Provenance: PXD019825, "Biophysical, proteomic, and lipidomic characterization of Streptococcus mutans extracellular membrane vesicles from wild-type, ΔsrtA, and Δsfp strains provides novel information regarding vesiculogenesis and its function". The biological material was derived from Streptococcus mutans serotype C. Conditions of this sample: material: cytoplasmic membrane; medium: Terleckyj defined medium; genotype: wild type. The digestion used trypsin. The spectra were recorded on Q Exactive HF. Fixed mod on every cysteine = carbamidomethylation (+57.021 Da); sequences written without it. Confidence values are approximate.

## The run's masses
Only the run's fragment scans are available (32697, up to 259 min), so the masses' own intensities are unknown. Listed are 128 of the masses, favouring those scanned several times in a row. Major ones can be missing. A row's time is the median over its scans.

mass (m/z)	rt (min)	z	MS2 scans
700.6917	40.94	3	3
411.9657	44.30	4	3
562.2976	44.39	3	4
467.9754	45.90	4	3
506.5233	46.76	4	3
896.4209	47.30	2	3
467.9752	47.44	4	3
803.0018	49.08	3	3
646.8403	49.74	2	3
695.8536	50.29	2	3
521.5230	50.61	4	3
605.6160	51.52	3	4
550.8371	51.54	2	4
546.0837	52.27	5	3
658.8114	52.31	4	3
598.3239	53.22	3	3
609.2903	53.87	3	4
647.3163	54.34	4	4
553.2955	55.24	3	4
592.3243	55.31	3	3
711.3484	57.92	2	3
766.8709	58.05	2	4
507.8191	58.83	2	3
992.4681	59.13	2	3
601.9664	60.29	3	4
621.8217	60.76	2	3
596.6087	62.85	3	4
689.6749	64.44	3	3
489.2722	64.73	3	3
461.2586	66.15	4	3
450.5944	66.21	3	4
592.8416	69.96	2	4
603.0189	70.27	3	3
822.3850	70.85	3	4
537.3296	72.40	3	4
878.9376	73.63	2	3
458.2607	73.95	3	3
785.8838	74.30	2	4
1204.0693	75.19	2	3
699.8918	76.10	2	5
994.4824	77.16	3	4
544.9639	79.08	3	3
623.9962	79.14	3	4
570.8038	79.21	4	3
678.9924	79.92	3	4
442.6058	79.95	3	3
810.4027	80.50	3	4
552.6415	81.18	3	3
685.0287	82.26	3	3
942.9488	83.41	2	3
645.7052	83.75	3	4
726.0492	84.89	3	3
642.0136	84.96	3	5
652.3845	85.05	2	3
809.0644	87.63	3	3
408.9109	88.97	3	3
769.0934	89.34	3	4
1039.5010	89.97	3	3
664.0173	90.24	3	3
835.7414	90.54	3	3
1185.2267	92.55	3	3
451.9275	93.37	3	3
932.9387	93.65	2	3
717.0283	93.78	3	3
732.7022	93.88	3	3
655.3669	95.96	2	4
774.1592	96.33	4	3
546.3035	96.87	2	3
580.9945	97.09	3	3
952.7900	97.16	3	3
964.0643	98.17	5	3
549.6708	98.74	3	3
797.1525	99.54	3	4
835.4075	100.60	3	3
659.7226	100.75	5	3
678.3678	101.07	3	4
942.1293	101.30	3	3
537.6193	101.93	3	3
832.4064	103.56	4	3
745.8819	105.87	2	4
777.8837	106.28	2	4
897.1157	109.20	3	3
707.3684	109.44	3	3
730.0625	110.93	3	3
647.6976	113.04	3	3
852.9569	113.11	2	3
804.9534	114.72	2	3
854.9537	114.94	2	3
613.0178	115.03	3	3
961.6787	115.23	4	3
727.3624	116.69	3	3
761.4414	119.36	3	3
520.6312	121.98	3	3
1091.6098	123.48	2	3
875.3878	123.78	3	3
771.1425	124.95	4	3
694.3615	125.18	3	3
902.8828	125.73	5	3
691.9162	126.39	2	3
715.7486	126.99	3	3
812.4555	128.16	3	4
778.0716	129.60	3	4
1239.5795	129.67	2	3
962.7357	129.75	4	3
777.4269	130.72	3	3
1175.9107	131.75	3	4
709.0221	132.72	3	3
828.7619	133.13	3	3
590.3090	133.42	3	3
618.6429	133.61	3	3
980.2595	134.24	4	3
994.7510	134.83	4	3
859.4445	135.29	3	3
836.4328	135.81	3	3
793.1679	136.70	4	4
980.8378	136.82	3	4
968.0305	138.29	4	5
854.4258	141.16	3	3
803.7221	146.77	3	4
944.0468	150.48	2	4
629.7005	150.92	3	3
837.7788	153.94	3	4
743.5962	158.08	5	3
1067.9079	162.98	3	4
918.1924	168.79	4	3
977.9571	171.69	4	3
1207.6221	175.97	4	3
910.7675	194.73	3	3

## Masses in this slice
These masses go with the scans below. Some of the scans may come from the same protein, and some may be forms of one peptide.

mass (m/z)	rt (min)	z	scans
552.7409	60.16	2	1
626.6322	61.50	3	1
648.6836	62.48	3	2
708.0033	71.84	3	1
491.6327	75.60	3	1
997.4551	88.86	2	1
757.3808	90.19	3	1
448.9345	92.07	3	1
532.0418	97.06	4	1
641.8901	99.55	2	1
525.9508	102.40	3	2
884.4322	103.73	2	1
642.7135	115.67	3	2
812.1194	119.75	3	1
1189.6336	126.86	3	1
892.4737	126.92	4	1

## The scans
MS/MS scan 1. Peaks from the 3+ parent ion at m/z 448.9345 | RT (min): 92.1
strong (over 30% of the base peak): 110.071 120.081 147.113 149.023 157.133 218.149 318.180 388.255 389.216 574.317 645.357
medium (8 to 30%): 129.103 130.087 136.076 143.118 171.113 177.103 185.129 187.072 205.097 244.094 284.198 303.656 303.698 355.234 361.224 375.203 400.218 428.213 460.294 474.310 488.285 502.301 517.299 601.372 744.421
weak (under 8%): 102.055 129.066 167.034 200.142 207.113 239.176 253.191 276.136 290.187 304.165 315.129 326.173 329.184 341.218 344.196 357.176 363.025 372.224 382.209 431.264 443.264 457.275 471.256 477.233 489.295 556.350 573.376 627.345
Best candidate: FGIIAVVAGEGLAK
Probability correct: 0.99
Other contenders: none
Identified fragments: 147.113 is y1, 218.149 is y2, 388.255 is y4, 517.299 is y5, 574.317 is y6, 645.357 is y7, 744.421 is y8, 205.097 is b2, 318.180 is b3, 431.264 is b4, 502.301 is b5, 601.372 is b6, 129.103 is y1-H2O, 130.087 is y1-NH3, 627.345 is y7-H2O, 177.103 is a2, 290.187 is a3, 474.310 is a5, 573.376 is a6, 443.264 is p-NH3³⁺, 129.066 is internal AG, 143.118 is internal GI-CO, 157.133 is internal IA-CO, 171.113 is internal GI, 185.129 is internal IA, 187.072 is internal GE, 244.094 is internal GEG, 284.198 is internal GII, 315.129 is internal AGEG, 341.218 is internal AVVA, 355.234 is internal GIIA, 357.176 is internal VAGE, 102.055 is immonium E, 120.081 is immonium F

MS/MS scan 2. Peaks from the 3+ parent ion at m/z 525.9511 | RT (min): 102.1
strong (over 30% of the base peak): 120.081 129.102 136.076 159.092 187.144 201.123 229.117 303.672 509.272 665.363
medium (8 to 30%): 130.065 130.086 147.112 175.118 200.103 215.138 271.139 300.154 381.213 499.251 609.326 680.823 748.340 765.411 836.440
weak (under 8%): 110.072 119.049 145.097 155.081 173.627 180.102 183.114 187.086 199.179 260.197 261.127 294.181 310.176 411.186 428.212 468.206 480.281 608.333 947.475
Best candidate: DLAQALQAGVEVAYK
Probability correct: 0.99
Other contenders: none
Identified fragments: 147.112 is y1, 310.176 is y2, 381.213 is y3, 480.281 is y4, 609.326 is y5, 765.411 is y7, 836.440 is y8, 229.117 is b2, 300.154 is b3, 428.212 is b4, 499.251 is b5, 129.102 is y1-H2O, 130.086 is y1-NH3, 947.475 is y9-NH3, 665.363 is y13-H2O²⁺, 411.186 is b4-NH3, 201.123 is a2, 200.103 is internal AQ, 271.139 is internal AQA, 136.076 is immonium Y

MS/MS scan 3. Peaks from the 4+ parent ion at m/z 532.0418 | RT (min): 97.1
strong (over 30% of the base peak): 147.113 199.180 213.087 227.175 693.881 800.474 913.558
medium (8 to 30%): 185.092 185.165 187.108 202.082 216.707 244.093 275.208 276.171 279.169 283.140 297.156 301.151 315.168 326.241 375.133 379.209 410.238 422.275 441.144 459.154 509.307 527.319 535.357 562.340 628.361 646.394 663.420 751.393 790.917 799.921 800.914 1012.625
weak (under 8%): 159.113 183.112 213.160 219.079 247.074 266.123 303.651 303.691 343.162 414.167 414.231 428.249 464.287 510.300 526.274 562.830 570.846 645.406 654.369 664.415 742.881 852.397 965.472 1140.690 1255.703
Best candidate: ILVSNPDMDQVLHQLFKK
Probability correct: 0.99
Other contenders: none
Identified fragments: 147.113 is y1, 275.208 is y2, 422.275 is y3, 535.357 is y4, 663.420 is y5, 800.474 is y6, 913.558 is y7, 1012.625 is y8, 1140.690 is y9, 570.846 is y9²⁺, 1255.703 is y10, 628.361 is y10²⁺, 693.881 is y11²⁺, 751.393 is y12²⁺, 799.921 is y13²⁺, 227.175 is b2, 326.241 is b3, 527.319 is b5, 646.394 is y5-NH3, 562.340 is y9-NH3²⁺, 742.881 is y12-NH3²⁺, 790.917 is y13-H2O²⁺, 509.307 is b5-H2O, 510.300 is b5-NH3, 199.180 is a2, 159.113 is internal VS-CO, 185.092 is internal PD-CO, 185.165 is internal LV-CO, 187.108 is internal VS, 202.082 is internal SN, 213.087 is internal PD, 213.160 is internal LV, 219.079 is internal DM-CO, 244.093 is internal DQ, 247.074 is internal DM, 266.123 is internal HQ, 276.171 is internal FK, 283.140 is internal VSN-H2O, 301.151 is internal VSN, 343.162 is internal DQV, 375.133 is internal MDQ, 379.209 is internal LHQ, 414.231 is internal LVSN, 459.154 is internal PDMD, 526.274 is internal HQLF

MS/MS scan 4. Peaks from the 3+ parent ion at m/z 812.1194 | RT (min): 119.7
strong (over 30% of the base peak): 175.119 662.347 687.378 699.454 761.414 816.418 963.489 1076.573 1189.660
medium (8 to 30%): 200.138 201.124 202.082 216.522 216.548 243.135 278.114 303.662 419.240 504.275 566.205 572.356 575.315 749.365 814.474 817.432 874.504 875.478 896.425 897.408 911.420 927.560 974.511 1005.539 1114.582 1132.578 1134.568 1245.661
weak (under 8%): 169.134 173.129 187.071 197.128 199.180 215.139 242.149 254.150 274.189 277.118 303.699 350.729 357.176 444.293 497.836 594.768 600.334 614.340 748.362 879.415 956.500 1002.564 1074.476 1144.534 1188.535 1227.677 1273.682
Best candidate: AKLESFAAGVGTILLFEDQAVVR
Probability correct: 0.99
Other contenders: none
Identified fragments: 175.119 is y1, 274.189 is y2, 444.293 is y4, 572.356 is y5, 687.378 is y6, 816.418 is y7, 963.489 is y8, 1076.573 is y9, 1189.660 is y10, 200.138 is b2, 875.478 is b9, 1132.578 is b12, 1245.661 is b13, 1114.582 is b12-H2O, 1227.677 is b13-H2O, 614.340 is b13-H2O²⁺, 197.128 is internal TI-H2O, 215.139 is internal TI, 243.135 is internal LE, 277.118 is internal FE
Probable co-eluting peptide: YGNKDVAYYNLEMLVSATLDR, 3+, precursor 812.40. Ions: 504.275 is y4, 575.315 is y5, 662.347 is y6, 748.362 is b7, 761.414 is y7, 874.504 is y8, 911.420 is b8, 1005.539 is y9, 1188.535 is b10

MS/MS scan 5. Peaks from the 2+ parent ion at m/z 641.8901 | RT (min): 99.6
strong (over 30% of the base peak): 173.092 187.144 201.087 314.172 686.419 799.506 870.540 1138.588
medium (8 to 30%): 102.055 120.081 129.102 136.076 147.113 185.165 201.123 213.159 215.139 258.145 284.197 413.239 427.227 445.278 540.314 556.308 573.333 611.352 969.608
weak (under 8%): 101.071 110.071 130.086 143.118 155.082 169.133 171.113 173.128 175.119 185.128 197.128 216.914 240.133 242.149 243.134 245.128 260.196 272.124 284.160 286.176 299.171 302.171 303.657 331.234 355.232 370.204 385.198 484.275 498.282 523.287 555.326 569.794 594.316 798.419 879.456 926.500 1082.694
Best candidate: AELVALIQNAIK
Probability correct: 0.99
Other contenders: none
Identified fragments: 147.113 is y1, 260.196 is y2, 331.234 is y3, 445.278 is y4, 573.333 is y5, 686.419 is y6, 799.506 is y7, 870.540 is y8, 969.608 is y9, 1082.694 is y10, 201.087 is b2, 314.172 is b3, 413.239 is b4, 484.275 is b5, 129.102 is y1-H2O, 130.086 is y1-NH3, 556.308 is y5-NH3, 173.092 is a2, 286.176 is a3, 143.118 is internal VA-CO, 171.113 is internal VA, 185.128 is internal AL, 185.165 is internal LV-CO, 213.159 is internal LV, 215.139 is internal EL-CO, 242.149 is internal IQ, 243.134 is internal EL, 284.197 is internal LVA, 299.171 is internal NAI, 355.232 is internal LIQ, 427.227 is internal IQNA, 101.071 is immonium Q, 102.055 is immonium E

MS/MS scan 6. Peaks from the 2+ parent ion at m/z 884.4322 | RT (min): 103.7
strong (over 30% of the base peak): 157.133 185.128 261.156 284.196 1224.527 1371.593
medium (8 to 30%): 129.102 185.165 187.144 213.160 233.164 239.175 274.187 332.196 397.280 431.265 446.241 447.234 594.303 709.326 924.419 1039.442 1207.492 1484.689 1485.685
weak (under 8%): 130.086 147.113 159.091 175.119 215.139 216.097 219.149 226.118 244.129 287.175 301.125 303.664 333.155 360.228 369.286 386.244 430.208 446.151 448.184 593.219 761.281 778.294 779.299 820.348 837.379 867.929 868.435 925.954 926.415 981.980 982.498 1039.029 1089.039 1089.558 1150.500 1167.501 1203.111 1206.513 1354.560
Best candidate: ALVLFGQDSQDFWNK
Probability correct: 0.90
Other contenders: none
Identified fragments: 147.113 is y1, 261.156 is y2, 447.234 is y3, 594.303 is y4, 709.326 is y5, 924.419 is y7, 1039.442 is y8, 1167.501 is y9, 1224.527 is y10, 1371.593 is y11, 1484.689 is y12, 185.128 is b2, 284.196 is b3, 397.280 is b4, 129.102 is y1-H2O, 130.086 is y1-NH3, 244.129 is y2-NH3, 430.208 is y3-NH3, 1206.513 is y10-H2O, 1207.492 is y10-NH3, 1354.560 is y11-NH3, 157.133 is a2, 369.286 is a4, 185.165 is internal LV-CO, 213.160 is internal LV, 216.097 is internal SQ, 333.155 is internal FGQ, 360.228 is internal VLF, 446.151 is internal DSQD, 446.241 is internal LFGQ, 448.184 is internal FGQD, 159.091 is immonium W, 1485.685 is y12 isotope

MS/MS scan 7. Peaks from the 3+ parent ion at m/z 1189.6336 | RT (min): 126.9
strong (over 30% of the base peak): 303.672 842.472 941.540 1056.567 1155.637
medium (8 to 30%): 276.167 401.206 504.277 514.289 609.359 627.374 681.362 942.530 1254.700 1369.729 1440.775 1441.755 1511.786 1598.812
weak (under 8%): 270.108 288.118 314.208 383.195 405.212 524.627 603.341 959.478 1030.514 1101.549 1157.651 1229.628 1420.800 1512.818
Best candidate: AESIIILPNNKNIFMAAQSAADVVDVPAAVVETR
Probability correct: 0.99
Other contenders: none
Identified fragments: 276.167 is y2, 405.212 is y3, 504.277 is y4, 603.341 is y5, 842.472 is y8, 941.540 is y9, 1056.567 is y10, 1155.637 is y11, 1254.700 is y12, 1369.729 is y13, 1440.775 is y14, 1511.786 is y15, 1598.812 is y16, 288.118 is b3, 401.206 is b4, 514.289 is b5, 627.374 is b6, 1420.800 is b13, 270.108 is b3-H2O, 383.195 is b4-H2O, 609.359 is b6-H2O, 314.208 is internal SII

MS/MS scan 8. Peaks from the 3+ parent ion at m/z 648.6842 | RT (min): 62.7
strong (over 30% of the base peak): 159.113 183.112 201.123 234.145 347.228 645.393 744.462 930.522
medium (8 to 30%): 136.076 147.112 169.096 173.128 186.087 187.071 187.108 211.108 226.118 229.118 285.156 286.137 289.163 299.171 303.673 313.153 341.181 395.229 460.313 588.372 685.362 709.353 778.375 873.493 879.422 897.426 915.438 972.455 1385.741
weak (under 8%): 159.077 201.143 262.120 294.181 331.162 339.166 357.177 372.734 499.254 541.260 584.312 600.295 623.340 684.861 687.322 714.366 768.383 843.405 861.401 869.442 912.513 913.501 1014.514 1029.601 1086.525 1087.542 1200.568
Best candidate: EVSDKPASTVGEVGQILSK
Probability correct: 0.99
Other contenders: none
Identified fragments: 147.112 is y1, 234.145 is y2, 347.228 is y3, 460.313 is y4, 588.372 is y5, 645.393 is y6, 744.462 is y7, 372.734 is y7²⁺, 873.493 is y8, 930.522 is y9, 1029.601 is y10, 229.118 is b2, 915.438 is b9, 1014.514 is b10, 1200.568 is b12, 912.513 is y9-H2O, 913.501 is y9-NH3, 211.108 is b2-H2O, 541.260 is b5-H2O, 709.353 is b7-H2O, 897.426 is b9-H2O, 201.123 is a2, 159.077 is internal AS, 159.113 is internal VS-CO, 169.096 is internal PA, 186.087 is internal GQ, 187.071 is internal GE, 187.108 is internal VS, 285.156 is internal VGQ, 286.137 is internal VGE, 299.171 is internal GQI, 313.153 is internal SDK-H2O, 331.162 is internal SDK, 341.181 is internal DKP, 357.177 is internal PAST

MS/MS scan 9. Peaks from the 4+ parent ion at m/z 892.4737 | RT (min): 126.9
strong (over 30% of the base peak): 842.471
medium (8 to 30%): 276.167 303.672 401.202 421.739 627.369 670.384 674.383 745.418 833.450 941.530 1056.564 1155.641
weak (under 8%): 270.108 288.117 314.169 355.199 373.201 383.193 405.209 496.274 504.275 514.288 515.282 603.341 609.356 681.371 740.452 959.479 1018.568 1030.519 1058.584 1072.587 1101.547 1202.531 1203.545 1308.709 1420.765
The same neutral mass as scan 7, at another charge and at about the same time. Recurring here: scan 7's y2, y3, y4, y5, y8, y9, y10 and y11.
Best candidate: AESIIILPNNKNIFMAAQSAADVVDVPAAVVETR
Probability correct: 0.90
Other contenders: none
Identified fragments: 276.167 is y2, 405.209 is y3, 504.275 is y4, 603.341 is y5, 674.383 is y6, 745.418 is y7, 842.471 is y8, 421.739 is y8²⁺, 941.530 is y9, 1056.564 is y10, 1155.641 is y11, 288.117 is b3, 401.202 is b4, 514.288 is b5, 627.369 is b6, 740.452 is b7, 270.108 is b3-H2O, 383.193 is b4-H2O, 496.274 is b5-H2O, 609.356 is b6-H2O, 314.169 is internal DVV, 681.371 is internal PNNKNI

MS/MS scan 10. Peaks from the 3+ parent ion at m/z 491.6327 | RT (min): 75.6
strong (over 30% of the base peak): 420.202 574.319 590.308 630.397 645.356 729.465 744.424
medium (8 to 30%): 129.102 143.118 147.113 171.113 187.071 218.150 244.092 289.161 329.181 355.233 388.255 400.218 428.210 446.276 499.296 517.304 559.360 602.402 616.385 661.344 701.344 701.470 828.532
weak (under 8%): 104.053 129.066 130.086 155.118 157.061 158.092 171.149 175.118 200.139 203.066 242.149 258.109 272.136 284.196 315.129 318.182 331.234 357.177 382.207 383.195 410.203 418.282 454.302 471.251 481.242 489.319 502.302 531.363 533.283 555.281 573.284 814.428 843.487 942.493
Relative to scan 1, the neutral mass is about 128.09 Da heavier. The peaks in common include scan 1's y1, y2, y4, y6, y7 and y8. Shifted by that mass: scan 1's b3 to 446.276 (b4 here), b4 to 559.360 (b5 here), b5 to 630.397 (b6 here), b6 to 729.465 (b7 here).
Best candidate: KFGIIAVVAGEGLAK
Probability correct: 0.99
Other contenders: none
Identified fragments: 147.113 is y1, 218.150 is y2, 331.234 is y3, 388.255 is y4, 574.319 is y6, 645.356 is y7, 744.424 is y8, 843.487 is y9, 446.276 is b4, 559.360 is b5, 630.397 is b6, 729.465 is b7, 828.532 is b8, 129.102 is y1-H2O, 130.086 is y1-NH3, 200.139 is y2-H2O, 158.092 is b3-H2O²⁺, 418.282 is a4, 531.363 is a5, 602.402 is a6, 701.470 is a7, 129.066 is internal AG, 143.118 is internal GI-CO, 171.113 is internal GI, 187.071 is internal GE, 242.149 is internal GLA, 244.092 is internal GEG, 258.109 is internal AGE, 284.196 is internal GII, 315.129 is internal AGEG, 318.182 is internal FGI, 355.233 is internal GIIA, 357.177 is internal VAGE
Probable co-eluting peptide: SDLKEQLAGLMGGR, 3+, precursor 492.26. Ions: 175.118 is y1, 203.066 is b2, 289.161 is y3, 420.202 is y4, 533.283 is y5, 573.284 is b5, 590.308 is y6, 661.344 is y7, 701.344 is b6, 814.428 is b7, 942.493 is b9

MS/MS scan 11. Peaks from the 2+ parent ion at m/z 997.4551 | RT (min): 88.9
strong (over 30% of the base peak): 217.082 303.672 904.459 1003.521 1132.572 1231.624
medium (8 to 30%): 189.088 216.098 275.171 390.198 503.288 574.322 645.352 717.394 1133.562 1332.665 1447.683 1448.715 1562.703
Best candidate: SENTDDTVEVMQAALDGAK
Probability correct: 0.99
Other contenders: none
Identified fragments: 275.171 is y3, 390.198 is y4, 503.288 is y5, 574.322 is y6, 645.352 is y7, 904.459 is y9, 1003.521 is y10, 1132.572 is y11, 1231.624 is y12, 1332.665 is y13, 1447.683 is y14, 217.082 is b2, 189.088 is a2, 216.098 is internal NT

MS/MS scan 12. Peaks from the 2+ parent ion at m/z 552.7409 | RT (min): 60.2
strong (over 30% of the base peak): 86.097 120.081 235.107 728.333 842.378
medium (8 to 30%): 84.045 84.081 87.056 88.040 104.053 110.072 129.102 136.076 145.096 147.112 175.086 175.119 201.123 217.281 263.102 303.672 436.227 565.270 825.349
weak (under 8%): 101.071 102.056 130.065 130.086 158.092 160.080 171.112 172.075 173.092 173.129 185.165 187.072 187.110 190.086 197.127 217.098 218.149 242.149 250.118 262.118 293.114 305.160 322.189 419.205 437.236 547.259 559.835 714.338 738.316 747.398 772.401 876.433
Best candidate: DFNYENFR
Probability correct: 0.99
Other contenders: none
Identified fragments: 175.119 is y1, 322.189 is y2, 436.227 is y3, 565.270 is y4, 728.333 is y5, 842.378 is y6, 263.102 is b2, 158.092 is y1-NH3, 305.160 is y2-NH3, 419.205 is y3-NH3, 547.259 is y4-H2O, 825.349 is y6-NH3, 88.040 is a1, 235.107 is a2, 262.118 is internal FN, 293.114 is internal YE, 84.045 is immonium E-H2O, 87.056 is immonium N, 102.056 is immonium E, 120.081 is immonium F, 136.076 is immonium Y

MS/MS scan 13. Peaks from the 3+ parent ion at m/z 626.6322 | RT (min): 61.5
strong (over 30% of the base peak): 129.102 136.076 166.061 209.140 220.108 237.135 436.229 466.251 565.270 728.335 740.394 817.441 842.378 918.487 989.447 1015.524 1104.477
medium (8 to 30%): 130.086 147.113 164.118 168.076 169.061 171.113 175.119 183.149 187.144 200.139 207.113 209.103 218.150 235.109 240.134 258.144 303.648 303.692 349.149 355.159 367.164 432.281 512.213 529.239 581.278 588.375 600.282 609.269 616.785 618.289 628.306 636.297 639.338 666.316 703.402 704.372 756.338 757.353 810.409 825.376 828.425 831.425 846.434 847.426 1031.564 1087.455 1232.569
Against scan 12, the neutral mass is about 773.41 Da heavier. Shared peaks include scan 12's y1, y3, y4, y5 and y6.
Best candidate: QGPTYVKDFNYENFR
Probability correct: 0.99
Other contenders: none
Identified fragments: 175.119 is y1, 436.229 is y3, 565.270 is y4, 728.335 is y5, 842.378 is y6, 989.447 is y7, 1104.477 is y8, 1232.569 is y9, 616.785 is y9²⁺, 666.316 is y10²⁺, 1087.455 is y8-NH3, 168.076 is b2-H2O, 169.061 is b2-NH3, 367.164 is b4-NH3, 529.239 is b5-H2O, 628.306 is b6-H2O, 136.076 is immonium Y

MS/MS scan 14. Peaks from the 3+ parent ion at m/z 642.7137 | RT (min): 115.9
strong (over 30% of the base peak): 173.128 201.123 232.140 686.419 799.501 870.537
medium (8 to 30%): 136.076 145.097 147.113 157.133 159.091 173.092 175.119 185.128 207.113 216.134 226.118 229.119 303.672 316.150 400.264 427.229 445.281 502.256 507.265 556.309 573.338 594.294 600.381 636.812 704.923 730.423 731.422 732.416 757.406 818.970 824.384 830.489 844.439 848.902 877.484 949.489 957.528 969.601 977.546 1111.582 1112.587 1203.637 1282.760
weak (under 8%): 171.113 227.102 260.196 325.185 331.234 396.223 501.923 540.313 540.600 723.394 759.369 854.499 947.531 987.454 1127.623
Against scan 5, this peptide measures about 643.35 Da heavier. Shared peaks include scan 5's y2, y3, y4, y5, y6, y7, y8 and y9. Shifted by that mass: scan 5's b2 to 844.439 (b8 here), b3 to 957.528 (b9 here), b5 to 1127.623 (b11 here).
Best candidate: TVDLSKAELVALIQNAIK
Probability correct: 0.99
Other contenders: none
Identified fragments: 147.113 is y1, 260.196 is y2, 331.234 is y3, 445.281 is y4, 573.338 is y5, 686.419 is y6, 799.501 is y7, 870.537 is y8, 969.601 is y9, 1282.760 is y12, 201.123 is b2, 316.150 is b3, 844.439 is b8, 957.528 is b9, 1127.623 is b11, 556.309 is y5-NH3, 854.499 is y16-H2O²⁺, 732.416 is b14-H2O²⁺, 173.128 is a2, 157.133 is internal AL-CO, 171.113 is internal VA, 185.128 is internal AL, 216.134 is internal SK, 229.119 is internal DL, 427.229 is internal IQNA

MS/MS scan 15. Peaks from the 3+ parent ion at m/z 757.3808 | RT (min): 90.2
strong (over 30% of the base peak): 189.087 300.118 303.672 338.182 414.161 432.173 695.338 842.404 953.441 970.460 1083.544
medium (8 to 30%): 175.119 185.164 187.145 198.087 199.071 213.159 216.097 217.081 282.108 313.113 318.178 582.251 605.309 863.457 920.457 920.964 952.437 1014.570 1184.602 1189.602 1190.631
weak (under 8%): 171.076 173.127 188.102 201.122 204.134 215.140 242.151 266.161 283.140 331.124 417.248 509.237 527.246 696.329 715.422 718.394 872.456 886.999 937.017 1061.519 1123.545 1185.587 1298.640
Best candidate: DTTIDGLDIHKDDILGMVNGK
Probability correct: 0.90
Other contenders: none
Identified fragments: 204.134 is y2, 318.178 is y3, 417.248 is y4, 605.309 is y6, 718.394 is y7, 1061.519 is y10, 1189.602 is y11, 920.457 is y17²⁺, 217.081 is b2, 199.071 is b2-H2O, 300.118 is b3-H2O, 189.087 is a2, 920.964 is y17²⁺ isotope
Probable co-eluting peptide: DTNTLQFIEDYR, 2+, precursor 757.86. Ions: 175.119 is y1, 331.124 is b3, 338.182 is y2, 432.173 is b4, 582.251 is y4, 695.338 is y5, 842.404 is y6, 970.460 is y7, 1083.544 is y8, 1184.602 is y9, 1298.640 is y10

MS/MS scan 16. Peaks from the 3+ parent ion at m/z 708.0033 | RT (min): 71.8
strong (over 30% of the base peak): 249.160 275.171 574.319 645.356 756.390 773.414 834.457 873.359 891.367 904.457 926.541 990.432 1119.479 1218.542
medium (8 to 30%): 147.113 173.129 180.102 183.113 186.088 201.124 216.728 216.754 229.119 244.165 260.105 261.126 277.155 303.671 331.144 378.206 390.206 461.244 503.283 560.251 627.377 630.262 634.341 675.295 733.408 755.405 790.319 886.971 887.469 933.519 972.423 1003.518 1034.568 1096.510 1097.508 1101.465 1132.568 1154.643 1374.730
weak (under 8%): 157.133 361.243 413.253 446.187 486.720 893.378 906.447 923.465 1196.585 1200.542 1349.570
Relative to scan 11, this peptide measures about 128.09 Da heavier. The peaks in common include scan 11's y3, y5, y6, y7, y9, y10 and y11.
Best candidate: KSENTDDTVEVMQAALDGAK
Probability correct: 0.99
Other contenders: none
Identified fragments: 147.113 is y1, 275.171 is y3, 503.283 is y5, 574.319 is y6, 645.356 is y7, 773.414 is y8, 904.457 is y9, 1003.518 is y10, 1132.568 is y11, 675.295 is b6, 790.319 is b7, 891.367 is b8, 446.187 is b8²⁺, 990.432 is b9, 1119.479 is b10, 560.251 is b10²⁺, 1218.542 is b11, 1349.570 is b12, 201.124 is y2-NH3, 755.405 is y8-H2O, 756.390 is y8-NH3, 378.206 is y8-H2O²⁺, 873.359 is b8-H2O, 972.423 is b9-H2O, 486.720 is b9-H2O²⁺, 1101.465 is b10-H2O, 1200.542 is b11-H2O, 229.119 is internal VE, 260.105 is internal MQ, 331.144 is internal MQA

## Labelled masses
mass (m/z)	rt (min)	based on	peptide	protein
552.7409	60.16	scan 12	DFNYENFR	DAK2 domain-containing protein (A0AAX1K0X4)
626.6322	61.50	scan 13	QGPTYVKDFNYENFR	DAK2 domain-containing protein (A0AAX1K0X4)
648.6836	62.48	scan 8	EVSDKPASTVGEVGQILSK	DAK2 domain-containing protein (A0AAX1K0X4)
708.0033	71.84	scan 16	KSENTDDTVEVMQAALDGAK	DAK2 domain-containing protein (A0AAX1K0X4)
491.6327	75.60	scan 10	KFGIIAVVAGEGLAK	DAK2 domain-containing protein (A0AAX1K0X4)
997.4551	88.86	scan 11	SENTDDTVEVMQAALDGAK	DAK2 domain-containing protein (A0AAX1K0X4)
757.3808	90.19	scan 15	DTTIDGLDIHKDDILGMVNGK	DAK2 domain-containing protein (A0AAX1K0X4)
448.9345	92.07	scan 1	FGIIAVVAGEGLAK	DAK2 domain-containing protein (A0AAX1K0X4)
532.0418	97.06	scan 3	ILVSNPDMDQVLHQLFKK	DAK2 domain-containing protein (A0AAX1K0X4)
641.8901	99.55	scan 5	AELVALIQNAIK	Nitroreductase family protein (A0AAX1K0X5)
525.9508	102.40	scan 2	DLAQALQAGVEVAYK	DAK2 domain-containing protein (A0AAX1K0X4)
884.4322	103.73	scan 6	ALVLFGQDSQDFWNK	Nitroreductase family protein (A0AAX1K0X5)
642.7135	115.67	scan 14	TVDLSKAELVALIQNAIK	Nitroreductase family protein (A0AAX1K0X5)
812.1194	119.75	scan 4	AKLESFAAGVGTILLFEDQAVVR	Nitroreductase family protein (A0AAX1K0X5)
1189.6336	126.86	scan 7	AESIIILPNNKNIFMAAQSAADVVDVPAAVVETR	DAK2 domain-containing protein (A0AAX1K0X4)
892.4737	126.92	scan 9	AESIIILPNNKNIFMAAQSAADVVDVPAAVVETR	DAK2 domain-containing protein (A0AAX1K0X4)

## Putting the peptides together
- Scans 1, 2, 3, 7, 8, 9, 10, 11, 12, 13, 15 and 16: 11 peptides of DAK2 domain-containing protein (IGS65_006665, A0AAX1K0X4). These scans cover residues 54-72, 107-121, 145-164, 253-267, 339-353, 386-419 and 462-500 of its 555 residues.
- Scans 4, 5, 6 and 14: 4 peptides of Nitroreductase family protein (IGS65_006525, A0AAX1K0X5). These scans cover residues 20-37, 50-64 and 84-106 of its 200 residues.